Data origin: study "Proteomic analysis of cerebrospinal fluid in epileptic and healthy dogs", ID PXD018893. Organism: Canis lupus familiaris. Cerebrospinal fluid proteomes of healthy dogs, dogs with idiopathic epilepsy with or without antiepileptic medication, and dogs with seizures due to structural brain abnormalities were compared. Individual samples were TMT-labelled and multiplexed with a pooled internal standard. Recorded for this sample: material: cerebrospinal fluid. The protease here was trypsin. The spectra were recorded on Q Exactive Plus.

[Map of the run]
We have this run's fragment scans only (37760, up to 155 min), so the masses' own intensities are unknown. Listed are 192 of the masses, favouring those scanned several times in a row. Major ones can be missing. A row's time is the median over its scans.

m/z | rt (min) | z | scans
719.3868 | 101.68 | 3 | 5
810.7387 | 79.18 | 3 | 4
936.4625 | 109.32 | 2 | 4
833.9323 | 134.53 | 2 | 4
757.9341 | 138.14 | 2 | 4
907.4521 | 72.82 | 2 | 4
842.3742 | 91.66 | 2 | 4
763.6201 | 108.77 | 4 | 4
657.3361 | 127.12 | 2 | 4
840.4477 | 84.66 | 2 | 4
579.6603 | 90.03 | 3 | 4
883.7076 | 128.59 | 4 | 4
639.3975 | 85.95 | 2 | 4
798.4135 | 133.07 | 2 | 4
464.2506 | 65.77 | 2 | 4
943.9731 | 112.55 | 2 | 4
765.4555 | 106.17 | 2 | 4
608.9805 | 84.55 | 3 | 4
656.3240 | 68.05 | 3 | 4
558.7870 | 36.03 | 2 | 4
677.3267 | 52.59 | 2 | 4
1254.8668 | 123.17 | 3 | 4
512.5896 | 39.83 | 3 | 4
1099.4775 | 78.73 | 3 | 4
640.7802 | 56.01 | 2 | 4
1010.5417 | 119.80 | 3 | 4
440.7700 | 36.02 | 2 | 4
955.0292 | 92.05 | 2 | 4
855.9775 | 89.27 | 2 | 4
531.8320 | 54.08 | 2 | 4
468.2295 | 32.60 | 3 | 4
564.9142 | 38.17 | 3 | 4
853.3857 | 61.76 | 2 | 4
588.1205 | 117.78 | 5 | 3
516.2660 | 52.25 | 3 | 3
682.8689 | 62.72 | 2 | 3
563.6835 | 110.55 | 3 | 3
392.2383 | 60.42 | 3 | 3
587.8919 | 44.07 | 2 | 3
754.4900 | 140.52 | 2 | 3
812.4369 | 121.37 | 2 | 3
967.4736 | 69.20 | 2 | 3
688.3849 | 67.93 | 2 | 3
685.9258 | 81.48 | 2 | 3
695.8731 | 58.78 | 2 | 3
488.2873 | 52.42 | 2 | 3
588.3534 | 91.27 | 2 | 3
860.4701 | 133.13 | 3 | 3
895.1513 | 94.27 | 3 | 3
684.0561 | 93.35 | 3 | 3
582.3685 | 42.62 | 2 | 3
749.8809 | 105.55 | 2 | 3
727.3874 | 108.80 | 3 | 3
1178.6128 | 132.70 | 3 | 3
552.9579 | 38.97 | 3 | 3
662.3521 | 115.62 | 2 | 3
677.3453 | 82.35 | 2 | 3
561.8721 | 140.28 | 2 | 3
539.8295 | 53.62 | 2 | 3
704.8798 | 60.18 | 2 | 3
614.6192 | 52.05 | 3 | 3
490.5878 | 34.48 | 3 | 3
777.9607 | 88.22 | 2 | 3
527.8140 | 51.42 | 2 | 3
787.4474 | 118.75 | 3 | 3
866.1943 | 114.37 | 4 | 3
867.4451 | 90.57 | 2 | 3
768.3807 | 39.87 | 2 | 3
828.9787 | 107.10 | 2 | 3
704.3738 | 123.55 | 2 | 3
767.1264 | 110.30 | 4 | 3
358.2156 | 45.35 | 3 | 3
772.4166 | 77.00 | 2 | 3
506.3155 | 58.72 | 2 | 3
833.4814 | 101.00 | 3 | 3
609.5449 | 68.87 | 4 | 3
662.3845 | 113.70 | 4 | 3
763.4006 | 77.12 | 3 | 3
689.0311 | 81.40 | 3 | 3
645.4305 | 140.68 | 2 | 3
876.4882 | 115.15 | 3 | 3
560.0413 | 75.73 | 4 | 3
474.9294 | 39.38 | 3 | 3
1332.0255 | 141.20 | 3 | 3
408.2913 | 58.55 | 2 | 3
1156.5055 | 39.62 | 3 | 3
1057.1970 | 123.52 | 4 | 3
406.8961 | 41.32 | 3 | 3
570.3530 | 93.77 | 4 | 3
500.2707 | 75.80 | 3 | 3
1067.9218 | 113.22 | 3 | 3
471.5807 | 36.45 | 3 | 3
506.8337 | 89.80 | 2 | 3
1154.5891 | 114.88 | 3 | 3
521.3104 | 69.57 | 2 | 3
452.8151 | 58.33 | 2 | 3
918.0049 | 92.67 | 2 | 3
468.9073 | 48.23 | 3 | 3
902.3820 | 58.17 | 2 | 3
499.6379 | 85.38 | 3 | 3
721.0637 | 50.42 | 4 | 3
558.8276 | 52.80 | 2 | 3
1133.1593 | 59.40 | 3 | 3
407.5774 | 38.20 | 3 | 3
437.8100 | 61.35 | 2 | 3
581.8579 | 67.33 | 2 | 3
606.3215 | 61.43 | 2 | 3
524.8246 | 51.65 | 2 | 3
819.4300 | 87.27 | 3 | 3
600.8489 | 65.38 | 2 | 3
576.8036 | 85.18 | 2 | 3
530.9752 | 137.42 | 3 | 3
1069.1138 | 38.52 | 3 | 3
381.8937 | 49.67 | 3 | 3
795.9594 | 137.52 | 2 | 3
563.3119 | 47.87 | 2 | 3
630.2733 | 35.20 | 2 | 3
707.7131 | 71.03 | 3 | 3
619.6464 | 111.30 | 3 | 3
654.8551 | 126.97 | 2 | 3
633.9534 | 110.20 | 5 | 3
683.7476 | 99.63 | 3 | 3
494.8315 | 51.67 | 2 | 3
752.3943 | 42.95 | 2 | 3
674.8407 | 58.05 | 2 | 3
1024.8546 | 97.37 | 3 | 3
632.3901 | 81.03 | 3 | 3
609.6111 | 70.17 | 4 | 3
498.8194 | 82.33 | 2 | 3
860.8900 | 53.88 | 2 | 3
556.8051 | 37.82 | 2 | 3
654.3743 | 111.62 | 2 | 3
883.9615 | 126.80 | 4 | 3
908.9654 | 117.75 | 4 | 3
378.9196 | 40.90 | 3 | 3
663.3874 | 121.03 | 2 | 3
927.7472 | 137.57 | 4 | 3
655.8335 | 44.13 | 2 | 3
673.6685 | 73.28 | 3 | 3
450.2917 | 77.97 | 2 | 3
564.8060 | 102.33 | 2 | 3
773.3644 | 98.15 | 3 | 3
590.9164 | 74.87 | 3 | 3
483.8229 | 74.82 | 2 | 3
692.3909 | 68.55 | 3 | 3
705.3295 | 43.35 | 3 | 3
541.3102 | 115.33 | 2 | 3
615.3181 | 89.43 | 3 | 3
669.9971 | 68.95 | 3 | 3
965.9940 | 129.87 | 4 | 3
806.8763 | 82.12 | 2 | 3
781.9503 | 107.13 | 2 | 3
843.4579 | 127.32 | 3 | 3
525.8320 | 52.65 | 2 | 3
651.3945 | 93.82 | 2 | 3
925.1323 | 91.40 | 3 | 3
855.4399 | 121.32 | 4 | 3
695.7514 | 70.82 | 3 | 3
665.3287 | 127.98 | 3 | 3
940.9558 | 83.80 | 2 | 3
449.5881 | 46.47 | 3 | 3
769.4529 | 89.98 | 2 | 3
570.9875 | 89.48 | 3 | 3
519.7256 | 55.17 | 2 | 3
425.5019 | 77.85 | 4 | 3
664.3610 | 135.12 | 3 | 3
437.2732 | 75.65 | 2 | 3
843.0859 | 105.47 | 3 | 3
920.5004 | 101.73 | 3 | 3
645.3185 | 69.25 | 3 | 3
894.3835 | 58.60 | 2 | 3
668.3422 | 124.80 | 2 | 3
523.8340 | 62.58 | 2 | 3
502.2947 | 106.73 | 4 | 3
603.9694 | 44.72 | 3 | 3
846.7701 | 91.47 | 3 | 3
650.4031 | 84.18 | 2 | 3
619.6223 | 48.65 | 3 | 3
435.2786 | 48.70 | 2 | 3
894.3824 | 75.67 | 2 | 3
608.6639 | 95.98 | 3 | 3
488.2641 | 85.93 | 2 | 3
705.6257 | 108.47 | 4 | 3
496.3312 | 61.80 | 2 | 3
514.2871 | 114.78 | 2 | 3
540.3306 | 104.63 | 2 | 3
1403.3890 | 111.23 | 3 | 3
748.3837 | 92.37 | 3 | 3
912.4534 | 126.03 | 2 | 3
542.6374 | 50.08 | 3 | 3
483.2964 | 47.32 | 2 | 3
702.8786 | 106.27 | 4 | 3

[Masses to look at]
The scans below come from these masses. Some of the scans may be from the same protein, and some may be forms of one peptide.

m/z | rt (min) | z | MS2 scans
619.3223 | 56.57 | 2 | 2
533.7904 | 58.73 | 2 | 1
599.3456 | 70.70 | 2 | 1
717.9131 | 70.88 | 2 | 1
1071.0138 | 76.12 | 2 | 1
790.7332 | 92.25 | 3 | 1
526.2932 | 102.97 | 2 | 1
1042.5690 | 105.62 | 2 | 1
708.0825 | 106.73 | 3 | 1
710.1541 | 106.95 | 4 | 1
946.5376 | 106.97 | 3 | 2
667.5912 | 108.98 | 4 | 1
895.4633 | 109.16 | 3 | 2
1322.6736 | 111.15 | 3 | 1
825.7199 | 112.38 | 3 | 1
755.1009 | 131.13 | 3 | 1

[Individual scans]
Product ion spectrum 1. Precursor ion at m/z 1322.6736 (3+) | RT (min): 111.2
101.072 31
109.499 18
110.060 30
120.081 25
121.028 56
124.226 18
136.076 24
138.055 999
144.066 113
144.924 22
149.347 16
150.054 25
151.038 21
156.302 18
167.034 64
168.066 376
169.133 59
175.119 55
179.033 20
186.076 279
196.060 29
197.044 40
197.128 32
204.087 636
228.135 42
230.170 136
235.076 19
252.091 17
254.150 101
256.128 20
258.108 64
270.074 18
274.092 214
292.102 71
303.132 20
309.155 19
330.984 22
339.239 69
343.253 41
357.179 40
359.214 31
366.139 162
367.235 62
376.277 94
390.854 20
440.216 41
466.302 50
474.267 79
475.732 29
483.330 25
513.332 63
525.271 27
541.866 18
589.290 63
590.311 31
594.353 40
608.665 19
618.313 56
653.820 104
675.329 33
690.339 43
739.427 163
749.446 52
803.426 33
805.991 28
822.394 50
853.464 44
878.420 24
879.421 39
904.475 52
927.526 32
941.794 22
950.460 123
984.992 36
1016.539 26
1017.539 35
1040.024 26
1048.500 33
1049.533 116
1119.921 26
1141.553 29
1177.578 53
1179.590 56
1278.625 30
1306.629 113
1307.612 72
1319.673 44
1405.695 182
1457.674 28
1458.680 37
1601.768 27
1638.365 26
Peak annotations: {"376.277": "y1", "513.332": "y2", "739.427": "y4", "853.464": "y5", "1016.539": "y6", "1179.590": "y7", "590.311": "y7++", "1457.674": "y9", "1048.500": "y16++", "359.214": "b1", "618.313": "b3", "675.329": "b4", "822.394": "b5", "879.421": "b6", "950.460": "b7", "1049.533": "b8", "1177.578": "b9", "1306.629": "b10", "1405.695": "b11", "1040.024": "y16-NH3++", "1278.625": "a10", "228.135": "int(GAV)", "254.150": "int(PVG)", "256.128": "int(PAS)", "367.235": "int(PVGL)", "466.302": "int(PVGLV)", "101.072": "imm(Q)", "120.081": "imm(F)", "136.076": "imm(Y)", "230.170": "intact tag", "1458.680": "y9 isotope"}
Putative peptide: [TMT6plex]-EC[Carbamidomethyl]VGFGAVQEVPVGLVQPASAALYDYYNPEHK[TMT6plex]
How sure: 99%

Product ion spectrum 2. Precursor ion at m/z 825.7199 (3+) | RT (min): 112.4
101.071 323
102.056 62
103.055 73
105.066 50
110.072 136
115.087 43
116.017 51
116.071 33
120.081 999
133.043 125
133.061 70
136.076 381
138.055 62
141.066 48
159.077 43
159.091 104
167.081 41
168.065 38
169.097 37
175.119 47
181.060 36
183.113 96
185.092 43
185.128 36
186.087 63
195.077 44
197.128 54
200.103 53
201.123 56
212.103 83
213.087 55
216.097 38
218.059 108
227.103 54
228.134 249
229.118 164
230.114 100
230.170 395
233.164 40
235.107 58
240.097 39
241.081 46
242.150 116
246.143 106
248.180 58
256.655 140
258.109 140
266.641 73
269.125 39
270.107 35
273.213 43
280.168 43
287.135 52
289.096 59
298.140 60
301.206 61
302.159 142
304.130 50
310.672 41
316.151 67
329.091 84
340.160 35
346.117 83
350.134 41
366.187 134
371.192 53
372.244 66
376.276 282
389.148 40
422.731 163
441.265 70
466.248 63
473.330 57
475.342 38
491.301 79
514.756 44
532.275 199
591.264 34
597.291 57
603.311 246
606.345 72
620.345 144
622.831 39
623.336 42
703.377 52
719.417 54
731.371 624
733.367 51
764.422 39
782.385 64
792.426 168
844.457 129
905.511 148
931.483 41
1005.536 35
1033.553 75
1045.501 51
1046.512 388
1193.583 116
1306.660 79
Peak annotations: {"246.143": "y2", "591.264": "y5", "301.206": "b1", "372.244": "b2", "532.275": "b3", "603.311": "b4", "731.371": "b5", "844.457": "b6", "931.483": "b7", "1046.512": "b8", "1193.583": "b9", "1306.660": "b10", "228.134": "y2-H2O", "229.118": "y2-NH3", "389.148": "y3-NH3", "273.213": "a1", "703.377": "a5", "269.125": "int(GTQ-H2O)", "287.135": "int(GTQ)", "298.140": "int(LSD-H2O)", "316.151": "int(LSD)", "346.117": "int(QGC[Carbamidomethyl])", "350.134": "int(SDF)", "371.192": "int(LQE)", "101.071": "imm(Q)", "102.056": "imm(E)", "120.081": "imm(F)", "133.043": "imm(C(cam))", "136.076": "imm(Y)", "230.170": "intact tag"}
Putative peptide: [TMT6plex]-AAC[Carbamidomethyl]AQLSDFLQEYGTQGC[Carbamidomethyl]QV
How sure: 99%

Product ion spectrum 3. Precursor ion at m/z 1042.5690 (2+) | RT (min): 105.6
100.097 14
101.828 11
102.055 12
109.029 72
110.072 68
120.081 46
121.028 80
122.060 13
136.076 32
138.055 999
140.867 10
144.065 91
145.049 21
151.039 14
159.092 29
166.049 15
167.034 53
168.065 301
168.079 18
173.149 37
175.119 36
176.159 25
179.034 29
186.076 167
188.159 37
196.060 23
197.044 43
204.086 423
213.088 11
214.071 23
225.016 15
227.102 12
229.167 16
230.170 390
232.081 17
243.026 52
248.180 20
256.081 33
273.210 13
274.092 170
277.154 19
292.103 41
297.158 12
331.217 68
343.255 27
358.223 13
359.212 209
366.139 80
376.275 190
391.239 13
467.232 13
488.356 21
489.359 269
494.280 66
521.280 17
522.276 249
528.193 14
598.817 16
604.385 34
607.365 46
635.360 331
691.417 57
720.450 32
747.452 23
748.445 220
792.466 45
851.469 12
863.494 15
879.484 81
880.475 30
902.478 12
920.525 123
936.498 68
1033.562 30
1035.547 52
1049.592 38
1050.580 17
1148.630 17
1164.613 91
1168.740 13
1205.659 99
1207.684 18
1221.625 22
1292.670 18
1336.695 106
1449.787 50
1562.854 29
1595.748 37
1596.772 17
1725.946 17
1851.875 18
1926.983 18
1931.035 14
Peak annotations: {"376.275": "y1", "489.359": "y2", "604.385": "y3", "691.417": "y4", "792.466": "y5", "863.494": "y6", "920.525": "y7", "1035.547": "y8", "1148.630": "y9", "1205.659": "y10", "1336.695": "y11", "1449.787": "y12", "1562.854": "y13", "1725.946": "y14", "359.212": "b1", "522.276": "b2", "635.360": "b3", "748.445": "b4", "879.484": "b5", "936.498": "b6", "1049.592": "b7", "1164.613": "b8", "1221.625": "b9", "1292.670": "b10", "331.217": "a1", "494.280": "a2", "607.365": "a3", "720.450": "a4", "1033.562": "parent-H2O++", "521.280": "int(YLIM)", "102.055": "imm(E)", "136.076": "imm(Y)", "230.170": "intact tag"}
Putative peptide: [TMT6plex]-EYLIMGLDGATSDLK[TMT6plex]
How sure: 99%

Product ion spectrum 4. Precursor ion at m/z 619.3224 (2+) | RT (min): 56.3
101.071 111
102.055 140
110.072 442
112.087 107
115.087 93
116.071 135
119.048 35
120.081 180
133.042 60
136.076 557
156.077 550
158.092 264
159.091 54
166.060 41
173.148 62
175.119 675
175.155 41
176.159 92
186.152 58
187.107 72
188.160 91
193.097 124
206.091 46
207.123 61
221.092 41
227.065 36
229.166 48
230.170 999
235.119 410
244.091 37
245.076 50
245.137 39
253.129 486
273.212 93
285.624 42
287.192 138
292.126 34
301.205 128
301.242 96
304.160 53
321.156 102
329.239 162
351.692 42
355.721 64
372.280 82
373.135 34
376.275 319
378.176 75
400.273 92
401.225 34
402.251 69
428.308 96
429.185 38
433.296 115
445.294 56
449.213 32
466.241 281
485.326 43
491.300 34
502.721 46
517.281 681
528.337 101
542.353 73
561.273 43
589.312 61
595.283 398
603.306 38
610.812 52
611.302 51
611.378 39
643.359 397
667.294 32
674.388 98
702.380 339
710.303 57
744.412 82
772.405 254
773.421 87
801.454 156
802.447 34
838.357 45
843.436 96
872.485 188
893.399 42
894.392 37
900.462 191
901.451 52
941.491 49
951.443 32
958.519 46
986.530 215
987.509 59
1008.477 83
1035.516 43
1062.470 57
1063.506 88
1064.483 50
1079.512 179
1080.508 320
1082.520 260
Peak annotations: {"175.119": "y1", "466.241": "y4", "595.283": "y5", "710.303": "y6", "838.357": "y7", "951.443": "y8", "287.192": "b1", "400.273": "b2", "528.337": "b3", "643.359": "b4", "772.405": "b5", "843.436": "b6", "900.462": "b7", "1063.506": "b8", "158.092": "y1-NH3", "321.156": "y2-NH3", "378.176": "y3-NH3", "449.213": "y4-NH3", "372.280": "a2", "744.412": "a5", "610.812": "parent-NH3++", "292.126": "int(AGY)", "373.135": "int(QDE)", "101.071": "imm(Q)", "102.055": "imm(E)", "112.087": "imm(R-NH3)", "136.076": "imm(Y)", "230.170": "intact tag"}
Putative peptide: [TMT6plex]-GLQDEAGYR
How sure: 99%

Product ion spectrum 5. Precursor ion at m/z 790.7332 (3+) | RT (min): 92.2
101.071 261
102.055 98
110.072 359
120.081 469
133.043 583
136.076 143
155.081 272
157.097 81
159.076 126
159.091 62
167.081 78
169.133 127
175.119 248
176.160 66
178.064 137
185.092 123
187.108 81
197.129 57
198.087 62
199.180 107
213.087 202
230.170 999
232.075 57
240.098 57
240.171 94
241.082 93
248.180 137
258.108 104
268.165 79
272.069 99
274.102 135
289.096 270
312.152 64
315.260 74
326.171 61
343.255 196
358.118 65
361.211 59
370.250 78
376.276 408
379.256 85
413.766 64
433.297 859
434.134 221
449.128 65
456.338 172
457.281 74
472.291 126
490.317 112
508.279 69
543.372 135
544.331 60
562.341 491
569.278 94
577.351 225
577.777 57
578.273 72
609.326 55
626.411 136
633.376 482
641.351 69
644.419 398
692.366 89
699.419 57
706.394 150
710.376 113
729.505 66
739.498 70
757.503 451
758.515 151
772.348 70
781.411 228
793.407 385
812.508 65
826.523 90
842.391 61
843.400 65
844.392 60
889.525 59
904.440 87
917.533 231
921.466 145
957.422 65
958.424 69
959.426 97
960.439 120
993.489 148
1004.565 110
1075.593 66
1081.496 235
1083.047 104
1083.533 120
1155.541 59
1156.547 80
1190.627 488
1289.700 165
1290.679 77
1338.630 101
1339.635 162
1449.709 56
Peak annotations: {"376.276": "y1", "433.297": "y2", "562.341": "y3", "633.376": "y4", "793.407": "y5", "921.466": "y6", "1081.496": "y7", "343.255": "b1", "456.338": "b2", "543.372": "b3", "644.419": "b4", "757.503": "b5", "917.533": "b6", "1004.565": "b7", "1075.593": "b8", "1190.627": "b9", "1289.700": "b10", "544.331": "y3-H2O", "904.440": "y6-NH3", "626.411": "b4-H2O", "739.498": "b5-H2O", "315.260": "a1", "729.505": "a5", "240.098": "int(AEG-H2O)", "258.108": "int(AEG)", "274.102": "int(SAD)", "434.134": "int(C[Carbamidomethyl]SAD)", "449.128": "int(C[Carbamidomethyl]QC[Carbamidomethyl])", "101.071": "imm(Q)", "102.055": "imm(E)", "133.043": "imm(C(cam))", "230.170": "intact tag"}
Putative peptide: [TMT6plex]-LLSTLC[Carbamidomethyl]SADVC[Carbamidomethyl]QC[Carbamidomethyl]AEGK[TMT6plex]
How sure: 99%

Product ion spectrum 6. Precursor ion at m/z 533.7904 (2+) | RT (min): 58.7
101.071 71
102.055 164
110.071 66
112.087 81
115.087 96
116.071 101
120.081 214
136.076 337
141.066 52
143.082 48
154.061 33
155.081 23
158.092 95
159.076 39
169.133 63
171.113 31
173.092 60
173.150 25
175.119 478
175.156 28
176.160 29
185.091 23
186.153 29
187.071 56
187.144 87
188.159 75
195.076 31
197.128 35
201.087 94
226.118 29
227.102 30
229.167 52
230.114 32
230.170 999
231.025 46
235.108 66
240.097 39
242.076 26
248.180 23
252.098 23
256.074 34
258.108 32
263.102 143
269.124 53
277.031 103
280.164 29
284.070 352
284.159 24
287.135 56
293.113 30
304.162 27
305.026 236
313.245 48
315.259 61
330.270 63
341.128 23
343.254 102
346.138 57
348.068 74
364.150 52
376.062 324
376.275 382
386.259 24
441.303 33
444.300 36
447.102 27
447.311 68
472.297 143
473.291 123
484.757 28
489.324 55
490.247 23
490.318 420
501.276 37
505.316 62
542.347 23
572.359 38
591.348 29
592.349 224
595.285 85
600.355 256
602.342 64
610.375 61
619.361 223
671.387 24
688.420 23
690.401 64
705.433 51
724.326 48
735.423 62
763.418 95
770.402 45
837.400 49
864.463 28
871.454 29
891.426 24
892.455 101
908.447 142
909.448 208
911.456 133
Peak annotations: no assignments
Putative peptide: none found

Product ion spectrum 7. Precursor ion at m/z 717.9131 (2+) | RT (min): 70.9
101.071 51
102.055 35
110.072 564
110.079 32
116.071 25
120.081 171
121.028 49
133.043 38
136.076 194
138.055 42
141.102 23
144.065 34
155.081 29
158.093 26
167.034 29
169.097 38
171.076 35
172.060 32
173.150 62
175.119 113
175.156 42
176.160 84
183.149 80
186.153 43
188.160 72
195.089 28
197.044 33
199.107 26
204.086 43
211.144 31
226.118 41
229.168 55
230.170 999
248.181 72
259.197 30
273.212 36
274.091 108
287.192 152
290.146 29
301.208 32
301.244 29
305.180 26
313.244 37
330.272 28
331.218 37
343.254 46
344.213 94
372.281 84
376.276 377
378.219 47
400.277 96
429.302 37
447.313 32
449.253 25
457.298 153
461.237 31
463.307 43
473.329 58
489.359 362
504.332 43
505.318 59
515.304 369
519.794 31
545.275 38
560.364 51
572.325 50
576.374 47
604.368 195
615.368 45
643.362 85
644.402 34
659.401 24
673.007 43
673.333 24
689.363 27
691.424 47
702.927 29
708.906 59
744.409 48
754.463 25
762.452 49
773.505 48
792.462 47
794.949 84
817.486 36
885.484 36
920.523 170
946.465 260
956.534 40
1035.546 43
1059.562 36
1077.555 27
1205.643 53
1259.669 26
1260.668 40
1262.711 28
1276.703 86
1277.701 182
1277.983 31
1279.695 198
Against scan 3, this peptide measures about 649.31 Da lighter. Shared peaks include that scan's y1, y2, y4, y5, y7 and y8. Shifted by that mass: that scan's b6 to 287.192 (b1 here), b7 to 400.277 (b2 here), b8 to 515.304 (b3 here), b9 to 572.325 (b4 here), b10 to 643.362 (b5 here).
Peak annotations: {"376.276": "y1", "489.359": "y2", "691.424": "y4", "792.462": "y5", "920.523": "y7", "1035.546": "y8", "287.192": "b1", "400.277": "b2", "515.304": "b3", "572.325": "b4", "643.362": "b5", "744.409": "b6", "946.465": "b8", "1059.562": "b9", "259.197": "a1", "372.281": "a2", "615.368": "a5", "708.906": "parent-H2O++", "230.170": "intact tag"}
Putative peptide: [TMT6plex]-GLDGATSDLK[TMT6plex]
How sure: 99%

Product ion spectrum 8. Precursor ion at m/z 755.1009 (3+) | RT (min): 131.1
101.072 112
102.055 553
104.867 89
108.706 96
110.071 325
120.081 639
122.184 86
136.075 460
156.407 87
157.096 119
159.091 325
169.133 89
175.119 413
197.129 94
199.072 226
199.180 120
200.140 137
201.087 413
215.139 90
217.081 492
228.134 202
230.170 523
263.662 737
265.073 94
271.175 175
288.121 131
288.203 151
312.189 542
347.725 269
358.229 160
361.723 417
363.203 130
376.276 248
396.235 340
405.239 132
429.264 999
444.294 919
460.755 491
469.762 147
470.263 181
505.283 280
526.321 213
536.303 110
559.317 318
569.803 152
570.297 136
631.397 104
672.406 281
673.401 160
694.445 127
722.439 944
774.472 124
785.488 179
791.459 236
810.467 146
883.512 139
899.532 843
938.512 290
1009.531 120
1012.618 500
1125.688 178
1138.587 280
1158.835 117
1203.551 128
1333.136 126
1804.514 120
Peak annotations: {"175.119": "y1", "288.203": "y2", "444.294": "y4", "559.317": "y5", "672.406": "y6", "785.488": "y7", "899.532": "y8", "1012.618": "y9", "1125.688": "y10", "358.229": "b1", "429.264": "b2", "526.321": "b3", "722.439": "b5", "938.512": "b7", "1138.587": "b9", "271.175": "y2-NH3", "791.459": "b6-H2O", "694.445": "a5", "288.121": "int(SEA)", "470.263": "int(ELIN)", "101.072": "imm(Q)", "102.055": "imm(E)", "230.170": "intact tag"}
Putative peptide: [TMT6plex]-QAPPVSEAELINLIDGVLR
How sure: 99%

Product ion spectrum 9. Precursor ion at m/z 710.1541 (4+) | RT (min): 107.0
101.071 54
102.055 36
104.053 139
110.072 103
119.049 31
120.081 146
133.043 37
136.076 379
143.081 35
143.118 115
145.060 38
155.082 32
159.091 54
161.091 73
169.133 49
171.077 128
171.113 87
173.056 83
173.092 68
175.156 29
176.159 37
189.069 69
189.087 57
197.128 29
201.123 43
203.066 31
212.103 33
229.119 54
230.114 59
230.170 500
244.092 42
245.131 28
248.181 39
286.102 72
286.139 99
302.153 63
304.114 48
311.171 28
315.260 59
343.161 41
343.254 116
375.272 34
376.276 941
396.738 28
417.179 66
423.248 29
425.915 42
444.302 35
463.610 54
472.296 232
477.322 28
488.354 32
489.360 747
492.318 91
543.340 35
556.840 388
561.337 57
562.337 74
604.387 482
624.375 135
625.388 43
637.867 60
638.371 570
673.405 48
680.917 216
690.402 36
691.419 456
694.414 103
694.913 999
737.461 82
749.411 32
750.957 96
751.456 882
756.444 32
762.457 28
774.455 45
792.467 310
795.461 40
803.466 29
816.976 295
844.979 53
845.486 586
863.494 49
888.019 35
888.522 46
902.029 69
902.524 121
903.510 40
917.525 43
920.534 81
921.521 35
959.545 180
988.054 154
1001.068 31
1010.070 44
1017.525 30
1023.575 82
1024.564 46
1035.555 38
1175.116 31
Against scan 3, the neutral mass is about 753.46 Da heavier. Recurring here: that scan's y1, y2, y3, y4, y5, y7 and y8.
Peak annotations: {"376.276": "y1", "489.360": "y2", "604.387": "y3", "691.419": "y4", "792.467": "y5", "396.738": "y5++", "920.534": "y7", "1035.555": "y8", "343.254": "b1", "472.296": "b2", "492.318": "b5++", "556.840": "b6++", "638.371": "b7++", "694.913": "b8++", "751.456": "b9++", "816.976": "b10++", "845.486": "b11++", "902.029": "b12++", "959.545": "b13++", "988.054": "b14++", "1023.575": "b15++", "1175.116": "b18++", "673.405": "y4-H2O", "774.455": "y5-H2O", "423.248": "y6-H2O++", "315.260": "a1", "444.302": "a2", "143.118": "int(GL-CO)", "145.060": "int(DG-CO)", "155.082": "int(PG)", "161.091": "int(TS-CO)", "171.077": "int(TS-H2O)", "171.113": "int(GL)", "173.056": "int(DG)", "173.092": "int(AT)", "189.069": "int(MG)", "189.087": "int(TS)", "201.123": "int(LD-CO)", "203.066": "int(SD)", "212.103": "int(GAT-H2O)", "229.119": "int(LD)", "230.114": "int(GAT)", "244.092": "int(DGA)", "245.131": "int(IM)", "286.102": "int(TSD-H2O)", "286.139": "int(GLD)", "302.153": "int(IMG)", "304.114": "int(TSD)", "343.161": "int(GLDG)", "417.179": "int(MGLD)", "917.525": "int(PGK[TMT6plex]EYL)", "102.055": "imm(E)", "104.053": "imm(M)", "136.076": "imm(Y)", "230.170": "intact tag", "902.524": "b12++ isotope"}
Putative peptide: [TMT6plex]-LEPGK[TMT6plex]EYLIMGLDGATSDLK[TMT6plex]
How sure: 99%

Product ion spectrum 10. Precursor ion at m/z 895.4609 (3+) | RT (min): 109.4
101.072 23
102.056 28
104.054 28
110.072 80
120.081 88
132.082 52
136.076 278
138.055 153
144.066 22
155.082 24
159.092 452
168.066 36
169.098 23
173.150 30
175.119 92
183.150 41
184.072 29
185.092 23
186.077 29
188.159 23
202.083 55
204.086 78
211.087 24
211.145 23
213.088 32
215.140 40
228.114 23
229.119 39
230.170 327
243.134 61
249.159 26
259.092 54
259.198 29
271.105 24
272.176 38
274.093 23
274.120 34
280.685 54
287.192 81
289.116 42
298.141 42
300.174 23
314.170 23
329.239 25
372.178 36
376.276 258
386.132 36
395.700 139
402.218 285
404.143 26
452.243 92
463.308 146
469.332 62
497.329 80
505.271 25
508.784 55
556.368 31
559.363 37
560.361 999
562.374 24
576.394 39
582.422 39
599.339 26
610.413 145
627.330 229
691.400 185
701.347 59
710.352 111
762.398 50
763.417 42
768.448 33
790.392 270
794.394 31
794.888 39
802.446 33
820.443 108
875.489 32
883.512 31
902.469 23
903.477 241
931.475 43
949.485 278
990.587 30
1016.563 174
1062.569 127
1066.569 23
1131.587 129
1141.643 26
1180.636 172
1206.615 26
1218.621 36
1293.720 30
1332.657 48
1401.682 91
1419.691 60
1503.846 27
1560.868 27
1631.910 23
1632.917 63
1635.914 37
Peak annotations: {"376.276": "y1", "463.308": "y2", "560.361": "y3", "280.685": "y3++", "691.400": "y4", "820.443": "y5", "949.485": "y6", "1062.569": "y7", "287.192": "b1", "402.218": "b2", "627.330": "b4", "790.392": "b5", "903.477": "b6", "1016.563": "b7", "1131.587": "b8", "1218.621": "b9", "1332.657": "b10", "1419.691": "b11", "931.475": "y6-H2O", "1401.682": "b11-H2O", "259.198": "a1", "762.398": "a5", "184.072": "int(SN-H2O)", "185.092": "int(PS)", "202.083": "int(SN)", "213.088": "int(DP)", "215.140": "int(IE-CO)", "229.119": "int(LD)", "243.134": "int(IE)", "259.092": "int(EE)", "271.105": "int(SNS-H2O)", "289.116": "int(SNS)", "372.178": "int(IEE)", "404.143": "int(DSNS)", "101.072": "imm(Q)", "102.056": "imm(E)", "104.054": "imm(M)", "136.076": "imm(Y)", "159.092": "imm(W)", "230.170": "intact tag"}
Putative peptide: [TMT6plex]-GDPQYLLDSNSW[Oxidation]IEEMPSK[TMT6plex] at M+1
How sure: 90%

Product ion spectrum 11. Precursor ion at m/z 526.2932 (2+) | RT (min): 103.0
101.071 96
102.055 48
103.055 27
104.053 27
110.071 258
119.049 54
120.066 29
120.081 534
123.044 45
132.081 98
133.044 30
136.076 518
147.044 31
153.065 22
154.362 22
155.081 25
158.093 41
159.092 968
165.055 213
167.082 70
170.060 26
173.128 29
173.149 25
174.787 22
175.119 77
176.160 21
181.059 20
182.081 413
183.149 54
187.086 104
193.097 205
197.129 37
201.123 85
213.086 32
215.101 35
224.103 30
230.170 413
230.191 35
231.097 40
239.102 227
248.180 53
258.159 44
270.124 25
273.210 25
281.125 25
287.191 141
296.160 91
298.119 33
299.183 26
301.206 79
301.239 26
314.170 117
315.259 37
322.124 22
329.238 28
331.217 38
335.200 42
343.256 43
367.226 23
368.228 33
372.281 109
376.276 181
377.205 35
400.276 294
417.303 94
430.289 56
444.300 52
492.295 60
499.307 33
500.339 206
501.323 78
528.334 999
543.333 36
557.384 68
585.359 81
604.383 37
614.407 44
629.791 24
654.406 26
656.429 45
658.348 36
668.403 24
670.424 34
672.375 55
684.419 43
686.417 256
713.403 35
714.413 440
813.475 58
Peak annotations: {"182.081": "y1", "239.102": "y2", "287.191": "b1", "400.276": "b2", "528.334": "b3", "714.413": "b4", "813.475": "b5", "372.281": "a2", "500.339": "a3", "686.417": "a4", "101.071": "imm(Q)", "136.076": "imm(Y)", "159.092": "imm(W)", "230.170": "intact tag"}
Putative peptide: [TMT6plex]-GLQWVGY
How sure: 95%

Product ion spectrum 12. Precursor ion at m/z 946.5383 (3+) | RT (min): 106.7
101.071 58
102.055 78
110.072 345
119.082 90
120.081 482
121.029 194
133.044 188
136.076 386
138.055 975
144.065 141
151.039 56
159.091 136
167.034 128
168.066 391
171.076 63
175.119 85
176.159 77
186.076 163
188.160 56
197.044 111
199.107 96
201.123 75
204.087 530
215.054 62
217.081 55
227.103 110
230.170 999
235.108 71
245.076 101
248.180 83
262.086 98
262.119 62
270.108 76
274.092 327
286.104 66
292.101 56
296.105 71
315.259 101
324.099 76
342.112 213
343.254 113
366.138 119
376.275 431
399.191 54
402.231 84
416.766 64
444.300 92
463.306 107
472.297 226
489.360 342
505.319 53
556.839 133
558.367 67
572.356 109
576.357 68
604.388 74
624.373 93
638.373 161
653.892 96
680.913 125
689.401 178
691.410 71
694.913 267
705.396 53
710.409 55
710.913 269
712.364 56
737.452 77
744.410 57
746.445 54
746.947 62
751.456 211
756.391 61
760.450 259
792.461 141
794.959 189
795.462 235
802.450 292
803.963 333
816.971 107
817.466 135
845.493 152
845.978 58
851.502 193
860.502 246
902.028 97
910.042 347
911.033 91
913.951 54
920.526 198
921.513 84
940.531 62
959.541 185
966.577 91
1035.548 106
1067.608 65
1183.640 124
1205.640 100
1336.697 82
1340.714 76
Same neutral mass as scan 9, at another charge and at about the same time. Shared peaks include scan 9's b13++, y1, y2, y3, y4, y5, y7 and y8.
Peak annotations: {"376.275": "y1", "489.360": "y2", "604.388": "y3", "691.410": "y4", "792.461": "y5", "920.526": "y7", "1035.548": "y8", "1336.697": "y11", "343.254": "b1", "472.297": "b2", "556.839": "b6++", "638.373": "b7++", "694.913": "b8++", "751.456": "b9++", "816.971": "b10++", "845.493": "b11++", "902.028": "b12++", "959.541": "b13++", "315.259": "a1", "444.300": "a2", "940.531": "parent-H2O+++", "102.055": "imm(E)", "136.076": "imm(Y)", "230.170": "intact tag", "817.466": "b10++ isotope"}
Putative peptide: [TMT6plex]-LEPGK[TMT6plex]EYLIMGLDGATSDLK[TMT6plex]
How sure: 99%

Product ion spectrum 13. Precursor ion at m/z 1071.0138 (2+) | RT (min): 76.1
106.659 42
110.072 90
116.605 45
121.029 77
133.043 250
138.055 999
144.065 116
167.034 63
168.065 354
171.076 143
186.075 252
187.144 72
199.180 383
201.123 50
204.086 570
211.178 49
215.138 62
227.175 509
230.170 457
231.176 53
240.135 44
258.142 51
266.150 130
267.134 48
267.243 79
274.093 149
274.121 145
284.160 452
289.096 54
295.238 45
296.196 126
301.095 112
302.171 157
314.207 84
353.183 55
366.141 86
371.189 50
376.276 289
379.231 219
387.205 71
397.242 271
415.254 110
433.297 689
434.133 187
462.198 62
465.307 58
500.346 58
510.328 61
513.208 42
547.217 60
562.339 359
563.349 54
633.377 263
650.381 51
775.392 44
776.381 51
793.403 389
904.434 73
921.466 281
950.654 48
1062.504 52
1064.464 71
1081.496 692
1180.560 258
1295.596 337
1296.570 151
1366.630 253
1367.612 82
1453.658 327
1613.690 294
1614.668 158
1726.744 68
Compared with scan 5, the neutral mass is about 229.16 Da lighter. Recurring here: scan 5's y1, y2, y3, y4, y5, y6 and y7. Moved by the same mass: that scan's b2 to 227.175, b3 to 314.207, b4 to 415.254, b7 to 775.392.
Peak annotations: {"376.276": "y1", "433.297": "y2", "562.339": "y3", "633.377": "y4", "793.403": "y5", "921.466": "y6", "1081.496": "y7", "1180.560": "y8", "1295.596": "y9", "1366.630": "y10", "1453.658": "y11", "1613.690": "y12", "227.175": "b2", "314.207": "b3", "415.254": "b4", "775.392": "b7", "776.381": "y5-NH3", "904.434": "y6-NH3", "1064.464": "y7-NH3", "296.196": "b3-H2O", "397.242": "b4-H2O", "510.328": "b5-H2O", "199.180": "a2", "1062.504": "parent-NH3++", "187.144": "int(TL-CO)", "201.123": "int(LS)", "215.138": "int(TL)", "274.121": "int(LC[Carbamidomethyl])", "284.160": "int(LST-H2O)", "289.096": "int(C[Carbamidomethyl]Q)", "302.171": "int(LST)", "434.133": "int(C[Carbamidomethyl]SAD)", "462.198": "int(STLC[Carbamidomethyl])", "133.043": "imm(C(cam))", "230.170": "intact tag"}
Putative peptide: LLSTLC[Carbamidomethyl]SADVC[Carbamidomethyl]QC[Carbamidomethyl]AEGK[TMT6plex]
How sure: 99%

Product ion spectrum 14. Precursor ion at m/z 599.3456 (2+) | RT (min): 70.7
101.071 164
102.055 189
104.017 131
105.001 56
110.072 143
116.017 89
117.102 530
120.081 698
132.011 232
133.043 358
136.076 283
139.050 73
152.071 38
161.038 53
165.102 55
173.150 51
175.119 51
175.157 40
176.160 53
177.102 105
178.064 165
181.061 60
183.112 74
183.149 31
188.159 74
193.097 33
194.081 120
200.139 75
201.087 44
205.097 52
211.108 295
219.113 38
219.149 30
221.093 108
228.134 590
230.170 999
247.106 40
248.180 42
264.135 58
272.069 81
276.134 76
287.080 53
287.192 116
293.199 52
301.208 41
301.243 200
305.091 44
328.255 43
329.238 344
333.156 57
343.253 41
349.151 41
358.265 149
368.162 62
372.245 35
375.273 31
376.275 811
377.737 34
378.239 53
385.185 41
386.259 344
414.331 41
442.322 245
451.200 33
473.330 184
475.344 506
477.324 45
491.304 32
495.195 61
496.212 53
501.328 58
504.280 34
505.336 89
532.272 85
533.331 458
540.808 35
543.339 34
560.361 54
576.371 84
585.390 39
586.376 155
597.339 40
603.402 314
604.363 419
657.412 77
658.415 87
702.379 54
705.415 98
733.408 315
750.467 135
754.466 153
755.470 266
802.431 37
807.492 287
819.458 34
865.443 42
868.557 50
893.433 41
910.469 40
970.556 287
Peak annotations: {"376.275": "y1", "475.344": "y2", "603.402": "y3", "750.467": "y4", "807.492": "y5", "970.556": "y6", "228.134": "b2", "358.265": "y1-H2O", "585.390": "y3-H2O", "586.376": "y3-NH3", "211.108": "b2-NH3", "200.139": "a2", "333.156": "int(GFQ)", "349.151": "int(QYG)", "368.162": "int(YGF)", "101.071": "imm(Q)", "120.081": "imm(F)", "136.076": "imm(Y)", "230.170": "intact tag"}
Putative peptide: VQYGFQVK[TMT6plex]
How sure: 99%

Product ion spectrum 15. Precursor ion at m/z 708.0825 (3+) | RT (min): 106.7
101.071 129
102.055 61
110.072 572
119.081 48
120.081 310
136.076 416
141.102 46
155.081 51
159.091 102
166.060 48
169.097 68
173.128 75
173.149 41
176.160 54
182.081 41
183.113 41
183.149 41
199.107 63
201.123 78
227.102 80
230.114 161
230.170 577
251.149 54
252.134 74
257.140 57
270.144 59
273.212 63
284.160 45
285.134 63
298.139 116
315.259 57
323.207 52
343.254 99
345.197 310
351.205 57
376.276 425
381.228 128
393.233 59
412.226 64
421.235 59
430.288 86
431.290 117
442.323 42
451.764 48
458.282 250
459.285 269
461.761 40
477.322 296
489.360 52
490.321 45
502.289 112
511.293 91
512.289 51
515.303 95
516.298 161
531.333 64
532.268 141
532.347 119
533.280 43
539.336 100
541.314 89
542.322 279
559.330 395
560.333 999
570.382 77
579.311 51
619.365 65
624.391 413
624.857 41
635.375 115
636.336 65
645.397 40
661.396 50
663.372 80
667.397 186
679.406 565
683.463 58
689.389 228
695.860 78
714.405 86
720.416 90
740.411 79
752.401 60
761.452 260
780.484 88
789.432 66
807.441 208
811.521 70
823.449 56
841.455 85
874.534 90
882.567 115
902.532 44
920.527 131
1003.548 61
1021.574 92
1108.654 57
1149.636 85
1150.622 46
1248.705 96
Peak annotations: {"376.276": "y1", "477.322": "y2", "624.391": "y3", "761.452": "y4", "381.228": "y4++", "874.534": "y5", "343.254": "b1", "490.321": "b2", "619.365": "b3", "720.416": "b4", "807.441": "b5", "920.527": "b6", "1021.574": "b7", "1149.636": "b8", "1248.705": "b9", "542.322": "y7-H2O++", "789.432": "b5-H2O", "315.259": "a1", "101.071": "imm(Q)", "102.055": "imm(E)", "110.072": "imm(H)", "120.081": "imm(F)", "230.170": "intact tag"}
Putative peptide: [TMT6plex]-LFETSITQVIHFTK[TMT6plex]
How sure: 99%
Apparently also in the isolation window: [TMT6plex]-GPGEGLTVTVSLIGAYK[TMT6plex]/3 at m/z 707.42, with y2 539.336, y4 667.397, b6 740.411, y5 780.484, b7 841.455

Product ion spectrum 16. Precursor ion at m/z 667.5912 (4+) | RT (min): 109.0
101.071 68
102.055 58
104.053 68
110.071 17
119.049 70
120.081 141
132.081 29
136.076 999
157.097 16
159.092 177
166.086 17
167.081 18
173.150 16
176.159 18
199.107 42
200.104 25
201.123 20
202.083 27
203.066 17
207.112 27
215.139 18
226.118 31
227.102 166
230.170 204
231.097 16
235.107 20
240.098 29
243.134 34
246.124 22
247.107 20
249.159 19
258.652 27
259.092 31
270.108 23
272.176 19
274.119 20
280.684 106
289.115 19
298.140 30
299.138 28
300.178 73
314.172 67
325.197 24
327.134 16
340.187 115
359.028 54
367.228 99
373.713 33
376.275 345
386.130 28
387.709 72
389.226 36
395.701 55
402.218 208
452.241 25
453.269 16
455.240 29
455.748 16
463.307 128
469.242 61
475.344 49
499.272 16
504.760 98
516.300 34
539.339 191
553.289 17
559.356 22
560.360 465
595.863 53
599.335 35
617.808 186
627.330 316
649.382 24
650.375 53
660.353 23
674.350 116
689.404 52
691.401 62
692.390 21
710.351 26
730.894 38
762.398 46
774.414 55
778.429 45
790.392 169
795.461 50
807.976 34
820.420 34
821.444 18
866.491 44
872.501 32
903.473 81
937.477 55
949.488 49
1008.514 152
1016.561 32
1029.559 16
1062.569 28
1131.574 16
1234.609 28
Peak annotations: {"376.275": "y1", "463.307": "y2", "560.360": "y3", "280.684": "y3++", "691.401": "y4", "949.488": "y6", "1062.569": "y7", "402.218": "b2", "499.272": "b3", "627.330": "b4", "790.392": "b5", "903.473": "b6", "1016.561": "b7", "599.335": "a4", "762.398": "a5", "202.083": "int(SN)", "203.066": "int(DS)", "215.139": "int(IE-CO)", "226.118": "int(PQ)", "231.097": "int(EE-CO)", "243.134": "int(IE)", "246.124": "int(SW-CO)", "259.092": "int(EE)", "274.119": "int(SW)", "289.115": "int(SNS)", "101.071": "imm(Q)", "102.055": "imm(E)", "104.053": "imm(M)", "136.076": "imm(Y)", "159.092": "imm(W)", "230.170": "intact tag"}
Putative peptide: [TMT6plex]-GDPQYLLDSNSWIEEMPSK[TMT6plex]
How sure: 99%

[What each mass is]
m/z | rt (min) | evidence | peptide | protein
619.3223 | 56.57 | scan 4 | [TMT6plex]-GLQDEAGYR | C4a anaphylatoxin (A0A8P0PB17)
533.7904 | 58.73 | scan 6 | unassigned | -
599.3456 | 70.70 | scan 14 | VQYGFQVK[TMT6plex] | C4a anaphylatoxin (A0A8P0PB17)
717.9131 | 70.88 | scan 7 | [TMT6plex]-GLDGATSDLK[TMT6plex] | C4a anaphylatoxin (A0A8P0PB17)
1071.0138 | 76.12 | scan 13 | LLSTLC[Carbamidomethyl]SADVC[Carbamidomethyl]QC[Carbamidomethyl]AEGK[TMT6plex] | C4a anaphylatoxin (A0A8P0PB17)
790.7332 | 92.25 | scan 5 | [TMT6plex]-LLSTLC[Carbamidomethyl]SADVC[Carbamidomethyl]QC[Carbamidomethyl]AEGK[TMT6plex] | C4a anaphylatoxin (A0A8P0PB17)
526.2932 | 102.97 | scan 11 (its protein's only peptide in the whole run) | [TMT6plex]-GLQWVGY | Ig-like domain-containing protein (A0A8I3S0G9) (rests on one peptide)
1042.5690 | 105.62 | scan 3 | [TMT6plex]-EYLIMGLDGATSDLK[TMT6plex] | C4a anaphylatoxin (A0A8P0PB17)
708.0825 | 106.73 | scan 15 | [TMT6plex]-LFETSITQVIHFTK[TMT6plex] | C4a anaphylatoxin (A0A8P0PB17)
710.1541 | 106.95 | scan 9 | [TMT6plex]-LEPGK[TMT6plex]EYLIMGLDGATSDLK[TMT6plex] | C4a anaphylatoxin (A0A8P0PB17)
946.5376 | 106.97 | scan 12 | [TMT6plex]-LEPGK[TMT6plex]EYLIMGLDGATSDLK[TMT6plex] | C4a anaphylatoxin (A0A8P0PB17)
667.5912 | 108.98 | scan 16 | [TMT6plex]-GDPQYLLDSNSWIEEMPSK[TMT6plex] | C4a anaphylatoxin (A0A8P0PB17)
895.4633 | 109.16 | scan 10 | [TMT6plex]-GDPQYLLDSNSW[Oxidation]IEEMPSK[TMT6plex] at M+1 | C4a anaphylatoxin (A0A8P0PB17)
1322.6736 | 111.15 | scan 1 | [TMT6plex]-EC[Carbamidomethyl]VGFGAVQEVPVGLVQPASAALYDYYNPEHK[TMT6plex] | C4a anaphylatoxin (A0A8P0PB17)
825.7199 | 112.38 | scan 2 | [TMT6plex]-AAC[Carbamidomethyl]AQLSDFLQEYGTQGC[Carbamidomethyl]QV | C4a anaphylatoxin (A0A8P0PB17)
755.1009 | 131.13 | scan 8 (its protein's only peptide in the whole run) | [TMT6plex]-QAPPVSEAELINLIDGVLR | MCFD2 (rests on one peptide)

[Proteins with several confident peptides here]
- Scans 1, 2, 3, 4, 5, 7, 9, 10, 12, 13, 14, 15 and 16: 10 peptides of C4a anaphylatoxin (LOC481722, A0A8P0PB17). These scans cover residues 1688-1719, 1732-1748, 1759-1767, 1777-1784, 1796-1809, 1831-1869 and 1879-1898 of its 1898 residues.